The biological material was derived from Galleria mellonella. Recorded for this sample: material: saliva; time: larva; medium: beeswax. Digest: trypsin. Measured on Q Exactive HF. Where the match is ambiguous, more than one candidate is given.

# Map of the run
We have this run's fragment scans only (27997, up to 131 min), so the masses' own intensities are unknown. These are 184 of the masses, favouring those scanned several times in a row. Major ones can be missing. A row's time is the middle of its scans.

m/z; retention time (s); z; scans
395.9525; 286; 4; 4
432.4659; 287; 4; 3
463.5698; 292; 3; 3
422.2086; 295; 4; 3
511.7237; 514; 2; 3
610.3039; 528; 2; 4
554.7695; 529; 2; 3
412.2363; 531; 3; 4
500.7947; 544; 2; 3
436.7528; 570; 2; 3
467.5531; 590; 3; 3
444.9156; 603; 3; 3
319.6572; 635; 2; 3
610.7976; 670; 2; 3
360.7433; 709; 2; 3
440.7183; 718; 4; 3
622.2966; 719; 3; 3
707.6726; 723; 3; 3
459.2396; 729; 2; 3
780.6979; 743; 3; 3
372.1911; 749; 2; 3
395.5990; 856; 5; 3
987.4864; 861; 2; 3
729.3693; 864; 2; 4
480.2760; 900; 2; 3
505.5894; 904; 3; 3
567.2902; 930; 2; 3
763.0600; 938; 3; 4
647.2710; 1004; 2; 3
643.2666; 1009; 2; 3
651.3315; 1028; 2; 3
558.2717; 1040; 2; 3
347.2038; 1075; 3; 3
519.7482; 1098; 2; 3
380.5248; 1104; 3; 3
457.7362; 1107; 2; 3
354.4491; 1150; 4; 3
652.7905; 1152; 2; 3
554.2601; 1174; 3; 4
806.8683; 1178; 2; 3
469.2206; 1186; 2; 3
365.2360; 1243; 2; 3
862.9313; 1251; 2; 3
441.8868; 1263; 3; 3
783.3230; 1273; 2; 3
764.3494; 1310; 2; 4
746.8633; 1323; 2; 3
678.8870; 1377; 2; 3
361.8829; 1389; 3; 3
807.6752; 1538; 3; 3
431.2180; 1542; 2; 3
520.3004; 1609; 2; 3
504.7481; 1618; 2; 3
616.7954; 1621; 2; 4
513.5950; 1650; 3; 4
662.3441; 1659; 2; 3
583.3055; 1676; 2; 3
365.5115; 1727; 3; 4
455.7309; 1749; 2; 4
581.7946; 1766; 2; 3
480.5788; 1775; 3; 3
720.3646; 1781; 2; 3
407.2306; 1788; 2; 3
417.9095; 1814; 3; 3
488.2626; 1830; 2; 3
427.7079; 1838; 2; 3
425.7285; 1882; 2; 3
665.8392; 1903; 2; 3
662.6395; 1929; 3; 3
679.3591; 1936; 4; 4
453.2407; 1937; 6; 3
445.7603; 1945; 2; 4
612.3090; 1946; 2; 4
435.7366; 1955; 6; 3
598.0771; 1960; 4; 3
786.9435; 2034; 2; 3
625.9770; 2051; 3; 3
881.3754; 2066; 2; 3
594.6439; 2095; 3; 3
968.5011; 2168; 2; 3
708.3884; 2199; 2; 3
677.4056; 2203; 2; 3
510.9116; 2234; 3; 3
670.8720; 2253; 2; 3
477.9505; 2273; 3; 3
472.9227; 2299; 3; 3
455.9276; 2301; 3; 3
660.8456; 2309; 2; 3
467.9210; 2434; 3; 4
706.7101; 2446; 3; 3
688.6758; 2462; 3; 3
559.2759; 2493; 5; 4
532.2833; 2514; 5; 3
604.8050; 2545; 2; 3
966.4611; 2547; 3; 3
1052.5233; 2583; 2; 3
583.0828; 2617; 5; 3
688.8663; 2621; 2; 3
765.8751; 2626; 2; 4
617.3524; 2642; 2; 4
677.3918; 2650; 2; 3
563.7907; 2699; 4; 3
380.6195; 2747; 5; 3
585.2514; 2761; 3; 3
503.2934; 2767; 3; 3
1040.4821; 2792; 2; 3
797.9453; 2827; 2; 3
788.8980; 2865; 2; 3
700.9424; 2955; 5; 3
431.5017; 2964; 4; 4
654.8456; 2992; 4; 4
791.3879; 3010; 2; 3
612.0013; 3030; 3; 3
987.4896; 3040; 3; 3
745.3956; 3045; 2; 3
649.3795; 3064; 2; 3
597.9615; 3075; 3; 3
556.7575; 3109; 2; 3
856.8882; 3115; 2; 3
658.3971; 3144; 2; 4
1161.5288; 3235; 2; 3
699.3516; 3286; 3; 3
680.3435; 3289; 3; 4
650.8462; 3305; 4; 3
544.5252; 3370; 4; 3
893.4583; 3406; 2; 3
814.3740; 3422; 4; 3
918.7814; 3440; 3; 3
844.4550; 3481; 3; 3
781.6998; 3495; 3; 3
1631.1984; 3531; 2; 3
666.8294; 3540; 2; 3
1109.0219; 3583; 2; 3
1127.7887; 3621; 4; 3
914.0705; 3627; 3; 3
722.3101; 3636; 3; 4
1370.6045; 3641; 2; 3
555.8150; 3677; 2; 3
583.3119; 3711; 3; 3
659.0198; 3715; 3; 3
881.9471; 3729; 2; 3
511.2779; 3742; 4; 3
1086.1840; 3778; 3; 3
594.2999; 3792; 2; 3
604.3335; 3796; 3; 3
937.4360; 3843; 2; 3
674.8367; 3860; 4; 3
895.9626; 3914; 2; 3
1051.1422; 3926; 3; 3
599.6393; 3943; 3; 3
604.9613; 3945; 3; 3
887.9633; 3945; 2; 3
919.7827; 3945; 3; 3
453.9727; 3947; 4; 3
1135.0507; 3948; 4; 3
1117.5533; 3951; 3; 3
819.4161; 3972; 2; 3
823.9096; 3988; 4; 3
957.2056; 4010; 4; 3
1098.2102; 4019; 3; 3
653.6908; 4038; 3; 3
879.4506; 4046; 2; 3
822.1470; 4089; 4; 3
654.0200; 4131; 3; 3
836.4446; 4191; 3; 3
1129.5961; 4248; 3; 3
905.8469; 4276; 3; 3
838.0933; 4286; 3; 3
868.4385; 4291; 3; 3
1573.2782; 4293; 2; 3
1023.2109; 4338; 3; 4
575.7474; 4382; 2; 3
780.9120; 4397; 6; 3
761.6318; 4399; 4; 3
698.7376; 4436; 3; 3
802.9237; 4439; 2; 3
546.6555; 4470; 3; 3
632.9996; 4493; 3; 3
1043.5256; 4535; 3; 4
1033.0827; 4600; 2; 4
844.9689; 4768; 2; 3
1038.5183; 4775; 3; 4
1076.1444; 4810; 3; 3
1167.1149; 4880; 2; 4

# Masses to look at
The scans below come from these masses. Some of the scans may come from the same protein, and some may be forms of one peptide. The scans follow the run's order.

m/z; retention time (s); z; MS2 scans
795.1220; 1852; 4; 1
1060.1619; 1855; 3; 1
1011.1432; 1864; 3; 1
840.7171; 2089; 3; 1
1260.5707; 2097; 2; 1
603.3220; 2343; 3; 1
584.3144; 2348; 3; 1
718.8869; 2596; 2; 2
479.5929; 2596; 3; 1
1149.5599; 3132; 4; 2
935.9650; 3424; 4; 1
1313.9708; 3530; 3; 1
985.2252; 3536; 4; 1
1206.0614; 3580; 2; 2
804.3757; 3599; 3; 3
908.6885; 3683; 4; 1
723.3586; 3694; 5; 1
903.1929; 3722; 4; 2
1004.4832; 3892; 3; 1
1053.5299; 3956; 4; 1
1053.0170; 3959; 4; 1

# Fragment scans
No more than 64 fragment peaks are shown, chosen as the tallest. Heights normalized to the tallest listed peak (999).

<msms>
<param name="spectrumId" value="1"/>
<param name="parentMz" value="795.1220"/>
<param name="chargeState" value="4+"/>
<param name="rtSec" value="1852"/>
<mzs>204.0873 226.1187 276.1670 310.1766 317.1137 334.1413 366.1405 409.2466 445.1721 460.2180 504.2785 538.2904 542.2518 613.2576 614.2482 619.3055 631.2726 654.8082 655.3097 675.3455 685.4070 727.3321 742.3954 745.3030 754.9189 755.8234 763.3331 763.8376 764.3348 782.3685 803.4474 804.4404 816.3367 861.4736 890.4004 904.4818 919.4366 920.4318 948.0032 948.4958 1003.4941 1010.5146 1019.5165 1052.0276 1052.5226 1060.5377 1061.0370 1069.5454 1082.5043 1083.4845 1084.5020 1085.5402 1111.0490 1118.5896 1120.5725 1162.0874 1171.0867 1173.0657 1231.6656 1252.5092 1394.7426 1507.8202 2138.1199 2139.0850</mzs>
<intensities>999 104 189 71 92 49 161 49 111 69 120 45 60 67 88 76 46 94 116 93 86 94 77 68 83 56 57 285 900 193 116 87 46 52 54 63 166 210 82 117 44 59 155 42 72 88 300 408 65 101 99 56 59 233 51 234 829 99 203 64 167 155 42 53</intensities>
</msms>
Best candidate: EN[Glycan:HexNAc2Hex3Fuc1]SSNVLYIVTDKHEVYK isolated at M+1 (prob. 90%)
Peak labels: HexNAc oxonium at 204.0873; Y1^2 at 1171.0867; Y0^2 at 1069.5454; y9 at 1118.5896; y10 at 1231.6656; y11 at 1394.7426; HexHexNAc oxonium at 366.1405; y8 at 1019.5165; y12 at 1507.8202; y6 at 803.4474; b7-17 at 727.3321; y5 at 675.3455; b6-17 at 614.2482; y16^2 at 948.0032; y2 at 310.1766; b6-18 at 613.2576; y15^2 at 904.4818; b8-17 at 890.4004; y3 at 409.2466; b6 at 631.2726; y4 at 538.2904

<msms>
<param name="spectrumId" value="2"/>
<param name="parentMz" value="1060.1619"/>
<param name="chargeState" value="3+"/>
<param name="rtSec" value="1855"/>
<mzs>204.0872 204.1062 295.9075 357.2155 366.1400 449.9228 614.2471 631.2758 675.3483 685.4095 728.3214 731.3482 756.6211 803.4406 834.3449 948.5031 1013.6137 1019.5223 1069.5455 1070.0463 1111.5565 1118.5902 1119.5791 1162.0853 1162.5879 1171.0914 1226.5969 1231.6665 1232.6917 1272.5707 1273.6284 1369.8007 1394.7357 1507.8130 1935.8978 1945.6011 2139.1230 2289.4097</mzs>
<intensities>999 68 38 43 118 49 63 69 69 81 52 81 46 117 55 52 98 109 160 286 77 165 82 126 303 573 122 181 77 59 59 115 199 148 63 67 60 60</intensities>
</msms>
Best candidate: ENSSNVLYIVTDKHEVYK plus an N-glycan near 1038 Da; its composition is open, taking the precursor as the M+2 isotope peak (prob. 90%)
Peak labels: HexNAc oxonium at 204.0872; Y1^2 at 1171.0914; Y0^2 iso1 at 1070.0463; y11 at 1394.7357; y10 at 1231.6665; y9 at 1118.5902; Y0^2 at 1069.5455; y12 at 1507.8130; HexHexNAc oxonium at 366.1400; y6 at 803.4406; y8 at 1019.5223; b10 at 1119.5791; b6 at 631.2758; y5 at 675.3483; b6-17 at 614.2471

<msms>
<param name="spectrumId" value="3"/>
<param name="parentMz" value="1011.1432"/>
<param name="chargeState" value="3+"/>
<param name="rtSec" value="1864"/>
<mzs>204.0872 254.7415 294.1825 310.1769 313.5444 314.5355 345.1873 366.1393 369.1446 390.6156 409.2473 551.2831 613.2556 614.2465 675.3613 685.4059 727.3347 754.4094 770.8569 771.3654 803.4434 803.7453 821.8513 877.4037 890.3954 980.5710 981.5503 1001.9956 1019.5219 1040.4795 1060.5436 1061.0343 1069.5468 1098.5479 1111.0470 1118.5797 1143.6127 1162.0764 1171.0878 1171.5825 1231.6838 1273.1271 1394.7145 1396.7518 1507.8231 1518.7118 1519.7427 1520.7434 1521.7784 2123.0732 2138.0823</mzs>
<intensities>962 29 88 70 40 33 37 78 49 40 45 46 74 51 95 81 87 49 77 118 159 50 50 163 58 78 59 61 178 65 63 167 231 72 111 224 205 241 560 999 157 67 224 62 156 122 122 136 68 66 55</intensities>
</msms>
Best candidate: EN[Glycan:HexNAc2Hex3]SSNVLYIVTDKHEVYK isolated at M+1 (prob. 90%)
Peak labels: Y1^2 iso1 at 1171.5825; HexNAc oxonium at 204.0872; Y1^2 at 1171.0878; Y0^2 at 1069.5468; y9 at 1118.5797; y11 at 1394.7145; y8 at 1019.5219; y6 at 803.4434; y10 at 1231.6838; y12 at 1507.8231; b7-17 at 727.3347; HexHexNAc oxonium at 366.1393; b6-18 at 613.2556; y2 at 310.1769; b8-17 at 890.3954; Y0 at 2138.0823; b6-17 at 614.2465; y12^2 at 754.4094; y9-17^2 at 551.2831; y3 at 409.2473

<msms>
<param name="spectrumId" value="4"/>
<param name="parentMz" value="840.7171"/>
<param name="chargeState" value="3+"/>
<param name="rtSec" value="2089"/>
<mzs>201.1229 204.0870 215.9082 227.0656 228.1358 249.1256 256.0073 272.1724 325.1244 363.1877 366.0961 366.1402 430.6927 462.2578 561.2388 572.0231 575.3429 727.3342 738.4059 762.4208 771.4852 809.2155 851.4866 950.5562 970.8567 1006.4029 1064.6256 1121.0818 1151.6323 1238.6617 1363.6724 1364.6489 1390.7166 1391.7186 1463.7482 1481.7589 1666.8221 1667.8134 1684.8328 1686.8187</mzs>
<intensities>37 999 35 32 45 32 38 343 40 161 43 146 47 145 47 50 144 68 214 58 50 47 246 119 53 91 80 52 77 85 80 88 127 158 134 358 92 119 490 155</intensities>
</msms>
Best candidate: ENSSNVLYIVTDK, glycosylated (about 1038 Da of glycan, composition uncertain) (prob. 90%)
Peak labels: HexNAc oxonium at 204.0870; Y1 at 1684.8328; Y0 at 1481.7589; y7 at 851.4866; y6 at 738.4059; y3 at 363.1877; HexHexNAc oxonium at 366.1402; y4 at 462.2578; y5 at 575.3429; y8 at 950.5562; y11 at 1238.6617; y10 at 1151.6323; b7-17 at 727.3342; internal-VT at 201.1229; b2-17 at 227.0656

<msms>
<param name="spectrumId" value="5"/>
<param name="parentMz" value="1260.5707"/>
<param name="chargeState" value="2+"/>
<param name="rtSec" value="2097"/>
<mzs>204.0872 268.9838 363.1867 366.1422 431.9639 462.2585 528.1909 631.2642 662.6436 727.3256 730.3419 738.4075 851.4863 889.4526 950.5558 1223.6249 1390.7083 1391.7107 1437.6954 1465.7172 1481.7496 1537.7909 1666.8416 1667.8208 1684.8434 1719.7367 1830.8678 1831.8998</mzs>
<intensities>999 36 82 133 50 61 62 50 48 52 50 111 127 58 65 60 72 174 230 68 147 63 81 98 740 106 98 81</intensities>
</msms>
Best candidate: EN[Glycan:HexNAc2Hex3Fuc1]SSNVLYIVTDK (prob. 90%)
Peak labels: HexNAc oxonium at 204.0872; Y1 at 1684.8434; Y0 at 1481.7496; HexHexNAc oxonium at 366.1422; y7 at 851.4863; y6 at 738.4075; Y1+Fuc at 1830.8678; y3 at 363.1867; y8 at 950.5558; Hex2HexNAc oxonium at 528.1909; y4 at 462.2585; b7-17 at 727.3256; b6 at 631.2642

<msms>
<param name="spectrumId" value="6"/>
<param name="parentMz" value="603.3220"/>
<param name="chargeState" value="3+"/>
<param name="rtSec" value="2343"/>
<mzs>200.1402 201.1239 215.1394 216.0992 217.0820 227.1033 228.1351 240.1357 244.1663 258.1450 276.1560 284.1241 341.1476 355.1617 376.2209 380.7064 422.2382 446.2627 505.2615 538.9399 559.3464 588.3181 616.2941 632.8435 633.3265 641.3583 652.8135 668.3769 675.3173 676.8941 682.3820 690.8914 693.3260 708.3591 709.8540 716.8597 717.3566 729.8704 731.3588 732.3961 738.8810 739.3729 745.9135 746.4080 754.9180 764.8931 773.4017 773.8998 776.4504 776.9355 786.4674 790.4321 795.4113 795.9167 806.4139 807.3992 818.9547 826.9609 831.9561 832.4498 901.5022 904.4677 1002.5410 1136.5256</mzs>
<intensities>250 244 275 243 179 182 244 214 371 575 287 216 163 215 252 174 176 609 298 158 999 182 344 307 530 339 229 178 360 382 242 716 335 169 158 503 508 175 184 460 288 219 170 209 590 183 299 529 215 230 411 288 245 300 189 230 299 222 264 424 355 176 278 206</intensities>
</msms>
Best candidate: ADK[Carbamidomethyl]YGTLTDNIIGIEK (prob. 40%) or [Carbamidomethyl]-ADKYGTLTDNIIGIEK (prob. 15%) or AD[Carbamidomethyl]KYGTLTDNIIGIEK (prob. 15%) or other (prob. 30%)
Peak labels for the leading candidate: y5 at 559.3464; y4 at 446.2627; y2-18 at 258.1450; y7 at 786.4674; b6-18 at 675.3173; y8 at 901.5022; b6 at 693.3260; y2 at 276.1560; y9 at 1002.5410; b3-17 at 355.1617; b10 at 1136.5256; b7 at 806.4139

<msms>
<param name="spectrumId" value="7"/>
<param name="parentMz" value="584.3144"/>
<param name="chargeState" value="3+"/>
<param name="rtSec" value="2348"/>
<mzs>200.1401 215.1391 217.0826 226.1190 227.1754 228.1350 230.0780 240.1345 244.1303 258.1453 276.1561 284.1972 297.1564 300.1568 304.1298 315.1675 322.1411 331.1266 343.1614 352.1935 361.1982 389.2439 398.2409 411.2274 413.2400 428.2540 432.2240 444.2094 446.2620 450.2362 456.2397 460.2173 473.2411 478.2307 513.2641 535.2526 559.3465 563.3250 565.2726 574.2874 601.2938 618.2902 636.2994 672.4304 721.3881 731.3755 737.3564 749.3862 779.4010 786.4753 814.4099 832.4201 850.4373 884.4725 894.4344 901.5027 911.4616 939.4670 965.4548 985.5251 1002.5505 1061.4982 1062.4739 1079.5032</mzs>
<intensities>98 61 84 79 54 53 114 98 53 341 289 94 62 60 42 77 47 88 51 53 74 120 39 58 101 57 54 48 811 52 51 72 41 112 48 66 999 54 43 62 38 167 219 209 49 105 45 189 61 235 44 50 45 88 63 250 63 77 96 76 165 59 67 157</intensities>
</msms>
Best candidate: ADKYGTLTDNIIGIEK (prob. 99%)
Peak labels: y5 at 559.3465; y4 at 446.2620; y2-18 at 258.1453; y2 at 276.1561; y8 at 901.5027; y7 at 786.4753; b6 at 636.2994; y6 at 672.4304; b7 at 749.3862; b6-18 at 618.2902; y9 at 1002.5505; b10 at 1079.5032; y3 at 389.2439; internal-DN at 230.0780; b4 at 478.2307; b7-18 at 731.3755; internal-IGIE at 413.2400; internal-NI-28 at 200.1401; b9 at 965.4548; internal-IIG at 284.1972; internal-TDN at 331.1266; y8-17 at 884.4725; internal-TD at 217.0826; b3 at 315.1675; y9-17 at 985.5251; b4-18 at 460.2173; b10-17 at 1062.4739; b5 at 535.2526; b3-18 at 297.1564; internal-TL at 215.1391; internal-GIE at 300.1568; b10-18 at 1061.4982; y4-18 at 428.2540; internal-II at 227.1754; internal-NI at 228.1350; internal-DK at 244.1303; a4 at 450.2362; internal-DNI at 343.1614; b8-18 at 832.4201; a7 at 721.3881; internal-LTDN at 444.2094; internal-YGT at 322.1411; b8 at 850.4373; internal-YGT-18 at 304.1298; internal-NIIG at 398.2409

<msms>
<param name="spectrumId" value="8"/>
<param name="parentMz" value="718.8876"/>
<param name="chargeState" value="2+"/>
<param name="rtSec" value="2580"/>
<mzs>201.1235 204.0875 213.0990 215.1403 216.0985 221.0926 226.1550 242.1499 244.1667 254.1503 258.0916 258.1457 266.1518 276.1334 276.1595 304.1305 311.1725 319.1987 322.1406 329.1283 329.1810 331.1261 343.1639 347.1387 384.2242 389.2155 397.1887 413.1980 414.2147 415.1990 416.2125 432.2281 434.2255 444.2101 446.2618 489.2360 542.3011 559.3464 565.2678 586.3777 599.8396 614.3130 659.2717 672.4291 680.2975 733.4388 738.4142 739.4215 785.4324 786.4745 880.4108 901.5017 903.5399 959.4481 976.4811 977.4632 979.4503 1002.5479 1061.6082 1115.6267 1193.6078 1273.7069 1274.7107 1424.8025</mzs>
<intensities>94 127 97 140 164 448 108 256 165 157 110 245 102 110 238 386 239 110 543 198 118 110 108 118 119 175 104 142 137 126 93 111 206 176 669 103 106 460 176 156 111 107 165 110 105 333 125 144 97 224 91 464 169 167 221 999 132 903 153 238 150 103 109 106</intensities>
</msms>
Compared with scan 7, this peptide measures about 314.16 Da lighter. The peaks in common include scan 7's y2, y4, y5, y6, y7, y8 and y9. Shifted by that mass: scan 7's b5 to 221.0926 (b2 here), b6 to 322.1406 (b3 here).
Best candidate: YGTLTDNIIGIEK (prob. 99%)
Peak labels: y9 at 1002.5479; y4 at 446.2618; b3 at 322.1406; y8 at 901.5017; y5 at 559.3464; b2 at 221.0926; b3-18 at 304.1305; y2-18 at 258.1457; y2 at 276.1595; y10 at 1115.6267; y7 at 786.4745; internal-LTDN at 444.2101; y11-18^2 at 599.8396; internal-TDN at 331.1261; y6 at 672.4291; y12 iso1 at 1274.7107; internal-DNI at 343.1639; y12 at 1273.7069

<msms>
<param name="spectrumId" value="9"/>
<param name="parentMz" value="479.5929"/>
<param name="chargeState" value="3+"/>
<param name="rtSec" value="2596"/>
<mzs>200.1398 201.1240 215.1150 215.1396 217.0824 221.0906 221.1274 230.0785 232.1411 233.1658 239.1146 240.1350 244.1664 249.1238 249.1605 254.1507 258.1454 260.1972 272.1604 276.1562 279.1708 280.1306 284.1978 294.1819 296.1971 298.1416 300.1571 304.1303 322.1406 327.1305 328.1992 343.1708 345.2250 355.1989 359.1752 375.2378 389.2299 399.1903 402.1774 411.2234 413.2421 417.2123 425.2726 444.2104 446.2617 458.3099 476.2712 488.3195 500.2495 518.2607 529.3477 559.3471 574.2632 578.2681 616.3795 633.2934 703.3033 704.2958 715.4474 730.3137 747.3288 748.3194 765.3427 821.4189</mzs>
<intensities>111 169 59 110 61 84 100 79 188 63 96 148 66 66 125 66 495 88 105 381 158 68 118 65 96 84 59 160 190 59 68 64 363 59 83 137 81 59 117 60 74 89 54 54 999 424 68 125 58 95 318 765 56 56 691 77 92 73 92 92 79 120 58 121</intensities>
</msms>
Same neutral mass as scan 8, in a different charge state and at about the same time. The peaks in common include that scan's b2, b3, y2, y4 and y5.
Best candidate: YGTLTDNIIGIEK (prob. 99%)
Peak labels: y4 at 446.2617; y5 at 559.3471; y2-18 at 258.1454; y2 at 276.1562; b3 at 322.1406; b3-18 at 304.1303; b7-17 at 748.3194; internal-IIG at 284.1978; internal-GTL at 272.1604; b5-18 at 518.2607; b4-18 at 417.2123; b2 at 221.0906; b7-18 at 747.3288; b6-18 at 633.2934; internal-IGIE at 413.2421; internal-GTL-18 at 254.1507; internal-GIE at 300.1571; b7 at 765.3427; internal-LTDN at 444.2104

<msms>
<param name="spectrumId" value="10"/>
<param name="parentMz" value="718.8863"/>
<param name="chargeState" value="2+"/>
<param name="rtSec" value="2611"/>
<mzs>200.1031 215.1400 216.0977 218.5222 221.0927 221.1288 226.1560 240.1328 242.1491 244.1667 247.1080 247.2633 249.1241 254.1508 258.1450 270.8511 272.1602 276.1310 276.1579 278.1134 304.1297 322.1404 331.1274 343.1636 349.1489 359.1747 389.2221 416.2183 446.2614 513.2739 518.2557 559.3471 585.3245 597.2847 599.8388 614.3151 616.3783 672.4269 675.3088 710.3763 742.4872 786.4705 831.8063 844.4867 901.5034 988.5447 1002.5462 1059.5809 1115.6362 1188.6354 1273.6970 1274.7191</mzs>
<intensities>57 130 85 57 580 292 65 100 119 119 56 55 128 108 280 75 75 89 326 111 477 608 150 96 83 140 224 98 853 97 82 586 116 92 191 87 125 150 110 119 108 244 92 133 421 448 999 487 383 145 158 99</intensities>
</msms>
The same neutral mass as scan 9, at another charge and at about the same time. Recurring here: scan 9's b2, b3, y2, y4 and y5.
Best candidate: YGTLTDNIIGIEK (prob. 99%)
Peak labels: y9 at 1002.5462; y4 at 446.2614; b3 at 322.1404; y5 at 559.3471; b2 at 221.0927; b3-18 at 304.1297; y8 at 901.5034; y10 at 1115.6362; y2 at 276.1579; y2-18 at 258.1450; y7 at 786.4705; y11-18^2 at 599.8388; y12 at 1273.6970; y6 at 672.4269; internal-TDN at 331.1274; internal-TL at 215.1400; prec-17^2 at 710.3763; internal-GTL-18 at 254.1508; internal-DNI at 343.1636; b5-18 at 518.2557; internal-GTL at 272.1602

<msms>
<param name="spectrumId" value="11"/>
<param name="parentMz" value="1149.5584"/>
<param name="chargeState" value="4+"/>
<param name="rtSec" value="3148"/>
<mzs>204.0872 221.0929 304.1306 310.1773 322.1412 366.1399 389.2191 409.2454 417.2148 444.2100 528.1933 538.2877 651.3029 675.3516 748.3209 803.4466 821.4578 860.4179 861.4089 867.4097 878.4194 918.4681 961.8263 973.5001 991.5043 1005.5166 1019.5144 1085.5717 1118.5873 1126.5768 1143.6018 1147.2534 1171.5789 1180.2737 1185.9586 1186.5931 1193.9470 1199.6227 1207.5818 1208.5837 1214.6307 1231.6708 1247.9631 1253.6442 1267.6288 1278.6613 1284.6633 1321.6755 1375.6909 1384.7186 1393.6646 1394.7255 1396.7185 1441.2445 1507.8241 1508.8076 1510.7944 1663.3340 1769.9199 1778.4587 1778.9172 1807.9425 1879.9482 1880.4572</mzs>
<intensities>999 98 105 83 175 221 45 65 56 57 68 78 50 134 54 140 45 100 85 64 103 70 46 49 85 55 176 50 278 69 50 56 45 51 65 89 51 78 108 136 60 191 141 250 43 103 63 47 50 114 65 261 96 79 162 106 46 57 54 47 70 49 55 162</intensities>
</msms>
Best candidate: YGTLTDNIIGIEKENSSNVLYIVTDKHEVYK, glycosylated (about 1038 Da of glycan, composition uncertain), taking the precursor as the M+1 isotope peak (prob. 90%)
Peak labels: HexNAc oxonium at 204.0872; y9 at 1118.5873; y11 at 1394.7255; Y1^3 at 1253.6442; HexHexNAc oxonium at 366.1399; y10 at 1231.6708; y8 at 1019.5144; b3 at 322.1412; Y1^2 iso1 at 1880.4572; y12 at 1507.8241; y6 at 803.4466; y5 at 675.3516; b3-18 at 304.1306; b8 at 878.4194; b8-18 at 860.4179; b2 at 221.0929; b9 at 991.5043; b8-17 at 861.4089; y2 at 310.1773; b26^2 at 1441.2445; y4 at 538.2877; y7 at 918.4681; Hex2HexNAc oxonium at 528.1933; y3 at 409.2454; Y0^3 at 1185.9586; y10-17 at 1214.6307; internal-LTDN at 444.2100; b4-18 at 417.2148; Y1^2 at 1879.9482; b7-17 at 748.3209; b6 at 651.3029; b11-18 at 1143.6018; b9-18 at 973.5001; y15 at 1807.9425; y26^2 at 1510.7944

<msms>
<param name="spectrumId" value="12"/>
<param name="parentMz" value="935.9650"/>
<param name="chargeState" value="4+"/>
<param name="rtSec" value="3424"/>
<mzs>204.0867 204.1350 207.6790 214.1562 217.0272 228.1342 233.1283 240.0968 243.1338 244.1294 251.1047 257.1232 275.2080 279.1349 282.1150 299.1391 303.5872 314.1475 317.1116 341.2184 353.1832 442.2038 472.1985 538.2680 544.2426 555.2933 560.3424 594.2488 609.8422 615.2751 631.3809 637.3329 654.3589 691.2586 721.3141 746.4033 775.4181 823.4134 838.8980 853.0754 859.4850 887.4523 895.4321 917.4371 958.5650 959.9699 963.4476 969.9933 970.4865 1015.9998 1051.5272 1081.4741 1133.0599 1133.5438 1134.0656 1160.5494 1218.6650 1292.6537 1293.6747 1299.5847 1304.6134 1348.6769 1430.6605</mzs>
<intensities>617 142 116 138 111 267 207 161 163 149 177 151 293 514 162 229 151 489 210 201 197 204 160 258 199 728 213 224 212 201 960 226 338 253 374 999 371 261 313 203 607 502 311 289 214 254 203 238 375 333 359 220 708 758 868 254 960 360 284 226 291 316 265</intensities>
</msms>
Best candidate: NAQQLVLDYSDNIYYYGEDKQPYVIN[Deamidated]AEGVKK isolated at M+2 (prob. 90%)
Peak labels: y7 at 746.4033; y6 at 631.3809; y11 at 1218.6650; b5 at 555.2933; y19^2 at 1133.0599; y8 at 859.4850; b3 at 314.1475; y17^2 iso1 at 970.4865; y18^2 at 1051.5272; b6 at 654.3589; y2 at 275.2080; b5-17 at 538.2680; y17^2 at 969.9933; b6-17 at 637.3329; y9 at 958.5650; y5 at 560.3424; y11^2 at 609.8422; internal-SDN at 317.1116; b4 at 442.2038; internal-QLV at 341.2184

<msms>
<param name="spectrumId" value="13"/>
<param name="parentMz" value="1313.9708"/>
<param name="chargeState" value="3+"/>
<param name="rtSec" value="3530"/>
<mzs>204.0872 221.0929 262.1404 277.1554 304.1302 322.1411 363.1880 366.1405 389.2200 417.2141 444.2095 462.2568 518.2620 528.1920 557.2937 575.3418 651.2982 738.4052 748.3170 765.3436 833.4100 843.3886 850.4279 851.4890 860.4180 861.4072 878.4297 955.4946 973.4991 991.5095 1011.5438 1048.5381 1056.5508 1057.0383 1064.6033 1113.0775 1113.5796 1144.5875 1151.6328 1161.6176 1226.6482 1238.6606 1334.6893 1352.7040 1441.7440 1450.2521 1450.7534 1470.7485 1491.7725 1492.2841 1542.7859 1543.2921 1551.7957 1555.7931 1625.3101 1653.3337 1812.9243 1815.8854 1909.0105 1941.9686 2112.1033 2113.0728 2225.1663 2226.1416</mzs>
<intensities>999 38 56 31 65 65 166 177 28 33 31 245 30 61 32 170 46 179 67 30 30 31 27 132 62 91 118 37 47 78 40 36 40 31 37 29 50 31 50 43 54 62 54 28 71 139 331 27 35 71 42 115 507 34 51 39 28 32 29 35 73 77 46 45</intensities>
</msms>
Best candidate: YGTLTDNIIGIEKENSSNVLYIVTDK with an N-glycan of about 1038 Da, composition not settled, taking the precursor as the M+2 isotope peak (prob. 90%)
Peak labels: HexNAc oxonium at 204.0872; Y1^2 at 1551.7957; Y0^2 iso1 at 1450.7534; y4 at 462.2568; y6 at 738.4052; HexHexNAc oxonium at 366.1405; y5 at 575.3418; y3 at 363.1880; Y0^2 at 1450.2521; y7 at 851.4890; b8 at 878.4297; b8-17 at 861.4072; b9 at 991.5095; b7-17 at 748.3170; b3 at 322.1411; b3-18 at 304.1302; y11 at 1238.6606; b8-18 at 860.4180; Hex2HexNAc oxonium at 528.1920; y2 at 262.1404; y12-18 at 1334.6893; y10 at 1151.6328; b9-18 at 973.4991; b6 at 651.2982; b11 at 1161.6176; y18^2 at 1011.5438; Y2^2 at 1653.3337; b2 at 221.0929; y9 at 1064.6033; b10 at 1048.5381; b4-18 at 417.2141; internal-LY at 277.1554; b11-17 at 1144.5875; internal-LTDN at 444.2095; b7 at 765.3436; b5-18 at 518.2620; y17 at 1909.0105; y12 at 1352.7040; a8 at 850.4279

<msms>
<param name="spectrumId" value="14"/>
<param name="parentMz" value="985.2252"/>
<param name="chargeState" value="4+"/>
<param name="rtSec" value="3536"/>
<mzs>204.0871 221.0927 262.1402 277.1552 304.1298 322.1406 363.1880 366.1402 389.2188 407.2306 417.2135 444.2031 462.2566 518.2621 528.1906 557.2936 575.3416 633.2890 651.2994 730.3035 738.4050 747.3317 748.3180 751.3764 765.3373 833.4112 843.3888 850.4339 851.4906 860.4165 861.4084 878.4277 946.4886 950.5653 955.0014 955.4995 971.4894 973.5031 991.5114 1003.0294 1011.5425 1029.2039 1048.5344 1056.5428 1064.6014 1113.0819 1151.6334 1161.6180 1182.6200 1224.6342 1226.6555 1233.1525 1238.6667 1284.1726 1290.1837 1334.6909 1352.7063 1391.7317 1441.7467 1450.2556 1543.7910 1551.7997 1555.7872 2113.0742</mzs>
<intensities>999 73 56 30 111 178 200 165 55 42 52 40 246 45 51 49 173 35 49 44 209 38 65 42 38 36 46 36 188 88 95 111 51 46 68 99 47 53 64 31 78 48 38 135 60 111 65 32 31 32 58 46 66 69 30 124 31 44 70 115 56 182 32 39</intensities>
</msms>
Best candidate: YGTLTDNIIGIEKENSSNVLYIVTDK plus an N-glycan near 1038 Da; its composition is open (prob. 90%)
Peak labels: HexNAc oxonium at 204.0871; y4 at 462.2566; y6 at 738.4050; y3 at 363.1880; y7 at 851.4906; Y1^2 at 1551.7997; b3 at 322.1406; y5 at 575.3416; HexHexNAc oxonium at 366.1402; y12-18 at 1334.6909; Y0^2 at 1450.2556; b8 at 878.4277; b3-18 at 304.1298; y17^2 iso1 at 955.4995; b8-17 at 861.4084; b8-18 at 860.4165; y18^2 at 1011.5425; b2 at 221.0927; y17^2 at 955.0014; y11 at 1238.6667; b7-17 at 748.3180; y10 at 1151.6334; b9 at 991.5114; y9 at 1064.6014; y2 at 262.1402; b9-18 at 973.5031; b4-18 at 417.2135; Hex2HexNAc oxonium at 528.1906; y17-17^2 at 946.4886; b6 at 651.2994; y22^2 at 1233.1525; y8 at 950.5653; b5-18 at 518.2621; b10 at 1048.5344; b7-18 at 747.3317; b7 at 765.3373; a8 at 850.4339; b6-18 at 633.2890; y22-17^2 at 1224.6342; b11 at 1161.6180; y12 at 1352.7063; y18-17^2 at 1003.0294; y21^2 at 1182.6200; internal-LY at 277.1552

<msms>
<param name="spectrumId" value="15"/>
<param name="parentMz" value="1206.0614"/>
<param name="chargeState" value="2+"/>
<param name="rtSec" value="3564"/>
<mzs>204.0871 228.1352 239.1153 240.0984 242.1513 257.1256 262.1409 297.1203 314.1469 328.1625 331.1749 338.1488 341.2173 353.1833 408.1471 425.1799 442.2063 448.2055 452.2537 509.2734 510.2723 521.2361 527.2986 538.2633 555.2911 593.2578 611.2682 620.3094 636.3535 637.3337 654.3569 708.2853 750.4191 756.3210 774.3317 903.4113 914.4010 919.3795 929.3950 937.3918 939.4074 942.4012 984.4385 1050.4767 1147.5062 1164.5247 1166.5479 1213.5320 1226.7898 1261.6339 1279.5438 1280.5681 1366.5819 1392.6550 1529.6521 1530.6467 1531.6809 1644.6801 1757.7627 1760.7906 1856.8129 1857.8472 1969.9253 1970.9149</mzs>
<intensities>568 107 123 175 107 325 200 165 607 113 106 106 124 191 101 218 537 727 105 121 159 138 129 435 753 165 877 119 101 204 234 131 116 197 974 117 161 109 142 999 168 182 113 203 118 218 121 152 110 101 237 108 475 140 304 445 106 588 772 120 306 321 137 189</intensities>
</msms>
Best candidate: NAQQLVLDYSDNIYYYGEDK (prob. 99%)
Peak labels: y7 at 937.3918; y6 at 774.3317; y5 at 611.2682; y14 at 1757.7627; b5 at 555.2911; y4 at 448.2055; b3 at 314.1469; y13 at 1644.6801; b4 at 442.2063; y11 at 1366.5819; y12 iso1 at 1530.6467; b5-17 at 538.2633; internal-QQ at 257.1256; y15 at 1856.8129; y12 at 1529.6521; y10 at 1279.5438; b6 at 654.3569; b4-17 at 425.1799; y9 at 1164.5247; b6-17 at 637.3337; y8 at 1050.4767; y2 at 262.1409; y6-18 at 756.3210; y16 iso1 at 1970.9149; b3-17 at 297.1203; y5-18 at 593.2578; y16 at 1969.9253; a5 at 527.2986; internal-QLV at 341.2173; y9-17 at 1147.5062; b7-17 at 750.4191; internal-AQQ at 328.1625; y7-18 at 919.3795; internal-NI at 228.1352; internal-QL at 242.1513; b6-18 at 636.3535

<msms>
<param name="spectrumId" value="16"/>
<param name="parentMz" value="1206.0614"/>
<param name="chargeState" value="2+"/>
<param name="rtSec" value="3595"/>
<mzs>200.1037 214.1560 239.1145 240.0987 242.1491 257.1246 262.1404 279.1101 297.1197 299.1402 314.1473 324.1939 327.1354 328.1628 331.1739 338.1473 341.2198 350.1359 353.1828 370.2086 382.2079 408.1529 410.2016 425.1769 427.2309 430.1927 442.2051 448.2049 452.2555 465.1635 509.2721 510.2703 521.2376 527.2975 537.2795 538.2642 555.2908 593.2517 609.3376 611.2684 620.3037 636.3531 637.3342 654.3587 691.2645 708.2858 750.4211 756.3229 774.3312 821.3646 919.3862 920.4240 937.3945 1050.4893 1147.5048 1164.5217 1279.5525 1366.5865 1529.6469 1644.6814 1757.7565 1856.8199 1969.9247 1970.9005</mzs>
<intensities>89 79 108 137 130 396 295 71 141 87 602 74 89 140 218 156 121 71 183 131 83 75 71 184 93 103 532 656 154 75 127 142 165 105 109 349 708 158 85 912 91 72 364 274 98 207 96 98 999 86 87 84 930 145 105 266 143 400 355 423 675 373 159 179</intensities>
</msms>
The same precursor as scan 15. Shared peaks include that scan's y9, y10, y11, y12, y13, y14, y15 and y16.
Best candidate: NAQQLVLDYSDNIYYYGEDK (prob. 99%)
Peak labels: y6 at 774.3312; y7 at 937.3945; y5 at 611.2684; b5 at 555.2908; y14 at 1757.7565; y4 at 448.2049; b3 at 314.1473; b4 at 442.2051; y13 at 1644.6814; y11 at 1366.5865; internal-QQ at 257.1246; y15 at 1856.8199; b6-17 at 637.3342; y12 at 1529.6469; b5-17 at 538.2642; y2 at 262.1404; b6 at 654.3587; y9 at 1164.5217; b4-17 at 425.1769; y16 at 1969.9247; y5-18 at 593.2517; y8 at 1050.4893; y10 at 1279.5525; b3-17 at 297.1197; internal-AQQ at 328.1628; internal-QQL at 370.2086; internal-QL at 242.1491; internal-QLV at 341.2198; b5-18 at 537.2795; y9-17 at 1147.5048; a5 at 527.2975; y4-18 at 430.1927; y6-18 at 756.3229; b7-17 at 750.4211; internal-YY at 327.1354; internal-AQ at 200.1037; internal-YY-28 at 299.1402; y7-18 at 919.3862; internal-QL-28 at 214.1560; internal-YGED at 465.1635; b6-18 at 636.3531; internal-YGE at 350.1359

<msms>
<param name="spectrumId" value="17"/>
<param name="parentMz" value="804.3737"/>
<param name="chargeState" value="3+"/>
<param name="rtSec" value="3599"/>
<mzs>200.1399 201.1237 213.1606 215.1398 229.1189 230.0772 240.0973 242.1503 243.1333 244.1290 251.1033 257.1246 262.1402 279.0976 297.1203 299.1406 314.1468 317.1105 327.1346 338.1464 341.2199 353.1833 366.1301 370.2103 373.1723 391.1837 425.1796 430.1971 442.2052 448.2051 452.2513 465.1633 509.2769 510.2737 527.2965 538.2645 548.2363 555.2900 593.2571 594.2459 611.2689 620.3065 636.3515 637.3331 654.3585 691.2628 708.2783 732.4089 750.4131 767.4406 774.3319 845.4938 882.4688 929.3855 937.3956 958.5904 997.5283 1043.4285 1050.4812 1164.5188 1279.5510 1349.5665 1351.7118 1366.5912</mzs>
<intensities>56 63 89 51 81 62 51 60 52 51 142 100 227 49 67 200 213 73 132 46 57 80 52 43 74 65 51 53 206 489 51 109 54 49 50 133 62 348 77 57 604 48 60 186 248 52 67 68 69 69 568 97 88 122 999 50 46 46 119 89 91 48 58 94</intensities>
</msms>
Same neutral mass as scan 15, in a different charge state. The peaks in common include that scan's y4, y5, y6, y7, y8, y9, y10 and y11.
Best candidate: NAQQLVLDYSDNIYYYGEDK (prob. 99%)
Peak labels: y7 at 937.3956; y5 at 611.2689; y6 at 774.3319; y4 at 448.2051; b5 at 555.2900; b6 at 654.3585; y2 at 262.1402; b3 at 314.1468; b4 at 442.2052; internal-YY-28 at 299.1406; b6-17 at 637.3331; internal-YS at 251.1033; b5-17 at 538.2645; internal-YY at 327.1346; y8 at 1050.4812; internal-YGED at 465.1633; internal-QQ at 257.1246; y11 at 1366.5912; y10 at 1279.5510; internal-LV at 213.1606; y9 at 1164.5188; b8 at 882.4688; internal-LD at 229.1189; y5-18 at 593.2571; y3-18 at 373.1723; internal-SDN at 317.1105; b7 at 767.4406; b7-17 at 750.4131; b3-17 at 297.1203; y3 at 391.1837; internal-LD-28 at 201.1237; internal-DN at 230.0772; internal-QL at 242.1503; b6-18 at 636.3515; y5-17 at 594.2459; internal-QLV at 341.2199; y4-18 at 430.1971; internal-DYS at 366.1301; b4-17 at 425.1796; y2-18 at 244.1290; a5 at 527.2965; internal-DY at 279.0976; y11-17 at 1349.5665; internal-QQL at 370.2103

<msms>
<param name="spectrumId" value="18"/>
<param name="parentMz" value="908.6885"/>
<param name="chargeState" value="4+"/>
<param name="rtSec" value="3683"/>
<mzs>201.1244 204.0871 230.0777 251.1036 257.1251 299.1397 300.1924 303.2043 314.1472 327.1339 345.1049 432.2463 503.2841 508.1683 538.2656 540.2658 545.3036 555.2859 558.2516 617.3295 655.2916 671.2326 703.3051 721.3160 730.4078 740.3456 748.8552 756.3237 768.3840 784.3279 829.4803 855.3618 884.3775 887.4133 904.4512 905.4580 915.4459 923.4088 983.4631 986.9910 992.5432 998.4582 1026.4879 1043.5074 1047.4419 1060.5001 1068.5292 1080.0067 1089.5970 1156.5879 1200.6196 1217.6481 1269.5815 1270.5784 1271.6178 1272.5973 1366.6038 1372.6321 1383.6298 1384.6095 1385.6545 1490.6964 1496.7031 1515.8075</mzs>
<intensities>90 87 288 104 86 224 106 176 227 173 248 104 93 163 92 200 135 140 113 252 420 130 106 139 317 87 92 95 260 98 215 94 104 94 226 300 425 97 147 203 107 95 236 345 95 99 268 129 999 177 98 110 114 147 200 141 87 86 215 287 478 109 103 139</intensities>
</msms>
Best candidate: NAQQLVLDYSDNIYYYGEDKQPYVINAEGVK + a sodium ion in place of a proton (+21.982 Da) (site open) (prob. 90%)
Peak labels: y10 at 1089.5970; y7 at 730.4078; y16^2 at 905.4580; internal-DN at 230.0777; y18^2 at 1068.5292; y6 at 617.3295; y26^3 at 1026.4879; b3 at 314.1472; b8 at 904.4512; internal-YY-28 at 299.1397; b12 at 1383.6298; y8 at 829.4803; y17^2 at 986.9910; y3 at 303.2043; internal-YY at 327.1339; b11 iso1 at 1270.5784; b5 at 555.2859; y10^2 at 545.3036; b11 at 1269.5815; y11 at 1217.6481; y9 at 992.5432; y4 at 432.2463; internal-YS at 251.1036; b13 at 1496.7031; y11-17 at 1200.6196; y5 at 503.2841; b5-17 at 538.2656; b12-17 at 1366.6038; internal-QQ at 257.1251

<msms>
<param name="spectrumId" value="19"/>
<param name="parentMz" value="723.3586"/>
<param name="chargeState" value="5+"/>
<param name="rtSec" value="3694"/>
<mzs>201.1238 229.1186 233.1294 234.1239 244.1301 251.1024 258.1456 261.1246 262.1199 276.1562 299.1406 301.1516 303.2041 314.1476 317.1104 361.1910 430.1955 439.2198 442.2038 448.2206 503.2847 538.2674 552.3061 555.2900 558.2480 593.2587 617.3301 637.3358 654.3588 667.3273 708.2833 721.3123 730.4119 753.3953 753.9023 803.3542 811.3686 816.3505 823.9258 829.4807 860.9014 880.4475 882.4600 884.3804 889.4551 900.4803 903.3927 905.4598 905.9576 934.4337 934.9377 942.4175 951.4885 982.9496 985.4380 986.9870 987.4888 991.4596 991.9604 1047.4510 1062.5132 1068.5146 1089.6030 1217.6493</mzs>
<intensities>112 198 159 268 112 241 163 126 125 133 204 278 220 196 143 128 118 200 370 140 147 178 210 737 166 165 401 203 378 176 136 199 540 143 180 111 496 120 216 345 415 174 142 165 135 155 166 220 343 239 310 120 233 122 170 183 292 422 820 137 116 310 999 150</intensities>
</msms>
Best candidate: NAQQLVLDYSDNIYYYGEDKQPYVINAEGVK isolated at M+3 (prob. 95%)
Peak labels: y10 at 1089.6030; b5 at 555.2900; y7 at 730.4119; y6 at 617.3301; b6 at 654.3588; b4 at 442.2038; y8 at 829.4807; y16^2 iso1 at 905.9576; y18^2 at 1068.5146; y17^2 iso1 at 987.4888; y16^2 at 905.4598; y3 at 303.2041; y15^2 at 823.9258; b6-17 at 637.3358; b3 at 314.1476; y17^2 at 986.9870; b5-17 at 538.2674; y11 at 1217.6493; y5 at 503.2847; internal-SDN at 317.1104; b8 at 882.4600; internal-SDNI at 430.1955

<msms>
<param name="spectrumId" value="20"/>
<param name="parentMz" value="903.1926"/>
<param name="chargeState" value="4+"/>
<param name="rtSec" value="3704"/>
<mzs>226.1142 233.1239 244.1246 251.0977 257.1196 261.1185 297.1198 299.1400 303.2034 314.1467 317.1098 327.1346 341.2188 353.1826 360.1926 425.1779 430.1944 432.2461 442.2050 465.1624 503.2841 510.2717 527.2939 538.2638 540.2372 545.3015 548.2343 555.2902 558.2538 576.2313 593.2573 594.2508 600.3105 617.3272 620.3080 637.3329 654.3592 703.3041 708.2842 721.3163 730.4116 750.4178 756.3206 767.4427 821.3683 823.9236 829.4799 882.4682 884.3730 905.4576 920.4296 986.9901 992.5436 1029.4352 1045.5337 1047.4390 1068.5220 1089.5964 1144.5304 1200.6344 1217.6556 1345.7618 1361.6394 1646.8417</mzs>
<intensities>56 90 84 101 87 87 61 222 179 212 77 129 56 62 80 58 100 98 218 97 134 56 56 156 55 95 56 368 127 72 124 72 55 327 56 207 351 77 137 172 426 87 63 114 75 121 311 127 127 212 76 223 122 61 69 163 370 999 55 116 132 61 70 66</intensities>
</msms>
Compared with scan 18, this peptide measures about 21.98 Da lighter. Shared peaks include scan 18's y8, y9, y10, y10^2, y11, y16^2, y17^2 and y18^2. Moved by the same mass: scan 18's b8 to 882.4682, b12 to 1361.6394.
Best candidate: NAQQLVLDYSDNIYYYGEDKQPYVINAEGVK (prob. 99%)
Peak labels: y10 at 1089.5964; y7 at 730.4116; y18^2 at 1068.5220; b5 at 555.2902; b6 at 654.3592; y6 at 617.3272; y8 at 829.4799; y17^2 at 986.9901; internal-YY-28 at 299.1400; b4 at 442.2050; b3 at 314.1467; y16^2 at 905.4576; b6-17 at 637.3329; y3 at 303.2034; b5-17 at 538.2638; y5 at 503.2841; y11 at 1217.6556; internal-YY at 327.1346; b8 at 882.4682; y9 at 992.5436; y15^2 at 823.9236; y11-17 at 1200.6344; b7 at 767.4427; internal-SDNI at 430.1944; y4 at 432.2461; internal-YGED at 465.1624; y10^2 at 545.3015; b7-17 at 750.4178; internal-PYV at 360.1926; internal-SDN at 317.1098; b12 at 1361.6394; b9 at 1045.5337; y15 at 1646.8417; b3-17 at 297.1198; y12 at 1345.7618; b4-17 at 425.1779; a5 at 527.2939; internal-QLV at 341.2188

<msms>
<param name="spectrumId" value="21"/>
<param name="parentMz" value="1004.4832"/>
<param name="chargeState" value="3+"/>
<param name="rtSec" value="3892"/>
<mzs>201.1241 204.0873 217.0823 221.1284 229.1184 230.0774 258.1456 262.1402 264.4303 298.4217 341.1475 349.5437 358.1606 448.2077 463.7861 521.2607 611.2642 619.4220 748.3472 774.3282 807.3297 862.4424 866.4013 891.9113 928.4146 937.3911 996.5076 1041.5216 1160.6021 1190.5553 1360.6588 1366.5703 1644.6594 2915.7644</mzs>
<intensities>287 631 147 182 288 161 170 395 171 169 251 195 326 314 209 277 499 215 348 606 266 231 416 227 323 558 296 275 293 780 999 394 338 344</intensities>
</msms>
Best candidate: VEEIKN[Deamidated]AQQLVLDYSDNIYYYGEDK isolated at M+1 (prob. 60%) or VEEIKNAQ[Deamidated]QLVLDYSDNIYYYGEDK isolated at M+1 (prob. 15%) or VEEIKNAQQ[Deamidated]LVLDYSDNIYYYGEDK isolated at M+1 (prob. 15%)
Peak labels for the leading candidate: y6 at 774.3282; y7 at 937.3911; y5 at 611.2642; y2 at 262.1402; y11 at 1366.5703; y13 at 1644.6594; b3 at 358.1606; y4 at 448.2077; b2 at 229.1184; a2 at 201.1241; b9^2 at 521.2607; b9 at 1041.5216

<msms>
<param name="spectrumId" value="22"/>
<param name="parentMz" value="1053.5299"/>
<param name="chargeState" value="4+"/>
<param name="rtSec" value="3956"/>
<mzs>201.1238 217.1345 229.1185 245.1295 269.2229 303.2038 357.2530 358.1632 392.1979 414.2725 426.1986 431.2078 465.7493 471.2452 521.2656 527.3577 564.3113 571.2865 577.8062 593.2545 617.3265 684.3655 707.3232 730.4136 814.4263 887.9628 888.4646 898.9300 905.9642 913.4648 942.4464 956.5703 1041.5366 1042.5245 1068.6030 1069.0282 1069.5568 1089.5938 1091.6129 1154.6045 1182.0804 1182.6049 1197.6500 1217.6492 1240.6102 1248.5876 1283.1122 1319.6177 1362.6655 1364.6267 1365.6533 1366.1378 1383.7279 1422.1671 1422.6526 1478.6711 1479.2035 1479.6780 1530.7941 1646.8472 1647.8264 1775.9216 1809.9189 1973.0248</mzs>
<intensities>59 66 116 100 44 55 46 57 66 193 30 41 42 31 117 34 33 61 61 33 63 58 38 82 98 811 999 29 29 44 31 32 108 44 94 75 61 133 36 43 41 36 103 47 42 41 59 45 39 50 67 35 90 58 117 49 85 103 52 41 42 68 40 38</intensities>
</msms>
Best candidate: VEEIKN[Deamidated]AQQLVLDYSDNIYYYGEDKQPYVINAEGVK isolated at M+2 (prob. 70%) or VEEIKNAQ[Deamidated]QLVLDYSDNIYYYGEDKQPYVINAEGVK isolated at M+2 (prob. 15%)
Peak labels for the leading candidate: y10 at 1089.5938; b9^2 at 521.2656; b2 at 229.1185; b9 at 1041.5366; b14-17^2 at 814.4263; y7 at 730.4136; y6 at 617.3265; b10^2 at 577.8062; a2 at 201.1238; y22^2 at 1283.1122; y24^2 at 1422.1671; b3 at 358.1632; y3 at 303.2038; y23^2 at 1364.6267; y11 at 1217.6492; b8 at 913.4648; b10 at 1154.6045; y15 at 1646.8472; y20^2 at 1182.0804; y16 at 1809.9189; b23-18^2 at 1366.1378; b4 at 471.2452

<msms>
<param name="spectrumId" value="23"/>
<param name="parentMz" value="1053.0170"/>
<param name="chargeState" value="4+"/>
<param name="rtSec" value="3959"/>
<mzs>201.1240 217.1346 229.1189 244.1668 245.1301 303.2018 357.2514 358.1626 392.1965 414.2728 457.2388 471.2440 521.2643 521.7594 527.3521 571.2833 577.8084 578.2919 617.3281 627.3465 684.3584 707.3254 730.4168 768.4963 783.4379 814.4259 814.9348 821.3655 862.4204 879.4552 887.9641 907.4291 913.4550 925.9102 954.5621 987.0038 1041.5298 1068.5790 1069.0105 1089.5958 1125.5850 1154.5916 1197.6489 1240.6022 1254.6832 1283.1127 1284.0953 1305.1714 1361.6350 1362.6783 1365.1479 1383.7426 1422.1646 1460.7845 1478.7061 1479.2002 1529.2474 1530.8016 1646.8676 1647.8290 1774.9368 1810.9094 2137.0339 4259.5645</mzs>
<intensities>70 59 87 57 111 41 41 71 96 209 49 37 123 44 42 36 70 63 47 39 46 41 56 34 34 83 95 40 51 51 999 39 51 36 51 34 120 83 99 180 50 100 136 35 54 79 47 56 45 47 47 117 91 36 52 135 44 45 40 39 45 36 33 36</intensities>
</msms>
Relative to scan 20, this peptide measures about 599.30 Da heavier. Shared peaks include that scan's y3, y6, y7, y10, y15 and y17^2. Shifted by that mass: scan 20's b3 to 913.4550 (b8 here), b5 to 1154.5916 (b10 here).
Best candidate: VEEIKN[Deamidated]AQQLVLDYSDNIYYYGEDKQPYVINAEGVK (prob. 75%) or VEEIKNAQ[Deamidated]QLVLDYSDNIYYYGEDKQPYVINAEGVK (prob. 15%) or other (prob. 10%)
Peak labels for the leading candidate: y10 at 1089.5958; y25^2 iso1 at 1479.2002; b9^2 at 521.2643; b9 at 1041.5298; b10 at 1154.5916; b14-17^2 iso1 at 814.9348; y24^2 at 1422.1646; b2 at 229.1189; b14-17^2 at 814.4259; y22^2 at 1283.1127; b3 at 358.1626; b10^2 at 577.8084; a2 at 201.1240; y7 at 730.4168; y25^2 at 1478.7061; b8 at 913.4550; b8^2 at 457.2388; y6 at 617.3281; y3 at 303.2018; y15 at 1646.8676; b11^2 at 627.3465; b4 at 471.2440; y13 at 1460.7845; y17^2 at 987.0038

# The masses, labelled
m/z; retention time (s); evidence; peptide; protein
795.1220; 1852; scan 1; EN[Glycan:HexNAc2Hex3Fuc1]SSNVLYIVTDKHEVYK isolated at M+1; Uncharacterized protein LOC128202462 (A0ABM3N5V9)
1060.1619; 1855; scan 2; ENSSNVLYIVTDKHEVYK carrying about 1038 Da of N-glycan of unsettled composition, taking the precursor as the M+2 isotope peak; Uncharacterized protein LOC128202462 (A0ABM3N5V9)
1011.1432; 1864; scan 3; EN[Glycan:HexNAc2Hex3]SSNVLYIVTDKHEVYK isolated at M+1; Uncharacterized protein LOC128202462 (A0ABM3N5V9)
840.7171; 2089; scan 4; ENSSNVLYIVTDK with an N-glycan of about 1038 Da, composition not settled; Uncharacterized protein LOC128202462 (A0ABM3N5V9)
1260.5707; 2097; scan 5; EN[Glycan:HexNAc2Hex3Fuc1]SSNVLYIVTDK; Uncharacterized protein LOC128202462 (A0ABM3N5V9)
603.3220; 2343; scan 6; ADK[Carbamidomethyl]YGTLTDNIIGIEK (only a guess); Uncharacterized protein LOC128202462 (A0ABM3N5V9), if the peptide is right
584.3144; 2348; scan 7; ADKYGTLTDNIIGIEK; Uncharacterized protein LOC128202462 (A0ABM3N5V9)
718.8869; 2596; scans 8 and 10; YGTLTDNIIGIEK; Uncharacterized protein LOC128202462 (A0ABM3N5V9)
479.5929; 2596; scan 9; YGTLTDNIIGIEK; Uncharacterized protein LOC128202462 (A0ABM3N5V9)
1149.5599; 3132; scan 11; YGTLTDNIIGIEKENSSNVLYIVTDKHEVYK plus an N-glycan near 1038 Da; its composition is open, taking the precursor as the M+1 isotope peak; Uncharacterized protein LOC128202462 (A0ABM3N5V9)
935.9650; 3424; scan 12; NAQQLVLDYSDNIYYYGEDKQPYVIN[Deamidated]AEGVKK isolated at M+2; Uncharacterized protein LOC128202462 (A0ABM3N5V9)
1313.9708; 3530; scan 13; YGTLTDNIIGIEKENSSNVLYIVTDK carrying about 1038 Da of N-glycan of unsettled composition, taking the precursor as the M+2 isotope peak; Uncharacterized protein LOC128202462 (A0ABM3N5V9)
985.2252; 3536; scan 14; YGTLTDNIIGIEKENSSNVLYIVTDK carrying about 1038 Da of N-glycan of unsettled composition; Uncharacterized protein LOC128202462 (A0ABM3N5V9)
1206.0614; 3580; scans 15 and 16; NAQQLVLDYSDNIYYYGEDK; Uncharacterized protein LOC128202462 (A0ABM3N5V9)
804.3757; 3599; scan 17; NAQQLVLDYSDNIYYYGEDK; Uncharacterized protein LOC128202462 (A0ABM3N5V9)
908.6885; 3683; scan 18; NAQQLVLDYSDNIYYYGEDKQPYVINAEGVK plus a sodium ion in place of a proton (+21.982 Da), site not determined; Uncharacterized protein LOC128202462 (A0ABM3N5V9)
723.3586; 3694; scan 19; NAQQLVLDYSDNIYYYGEDKQPYVINAEGVK isolated at M+3; Uncharacterized protein LOC128202462 (A0ABM3N5V9)
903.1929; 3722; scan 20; NAQQLVLDYSDNIYYYGEDKQPYVINAEGVK; Uncharacterized protein LOC128202462 (A0ABM3N5V9)
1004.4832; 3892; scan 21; VEEIKN[Deamidated]AQQLVLDYSDNIYYYGEDK isolated at M+1 (uncertain); Uncharacterized protein LOC128202462 (A0ABM3N5V9)
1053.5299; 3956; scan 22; VEEIKN[Deamidated]AQQLVLDYSDNIYYYGEDKQPYVINAEGVK isolated at M+2 (uncertain); Uncharacterized protein LOC128202462 (A0ABM3N5V9)
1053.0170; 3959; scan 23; VEEIKN[Deamidated]AQQLVLDYSDNIYYYGEDKQPYVINAEGVK (site uncertain); Uncharacterized protein LOC128202462 (A0ABM3N5V9)

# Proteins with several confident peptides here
- Scans 1, 2, 3, 4, 5, 7, 8, 9, 10, 11, 12, 13, 14, 15, 16, 17, 18, 19, 20, 21, 22 and 23: 11 peptides of Uncharacterized protein LOC128202462 (LOC128202462, A0ABM3N5V9). These scans cover residues 145-178 and 189-225 of its 338 residues. Scan 6 may belong here too.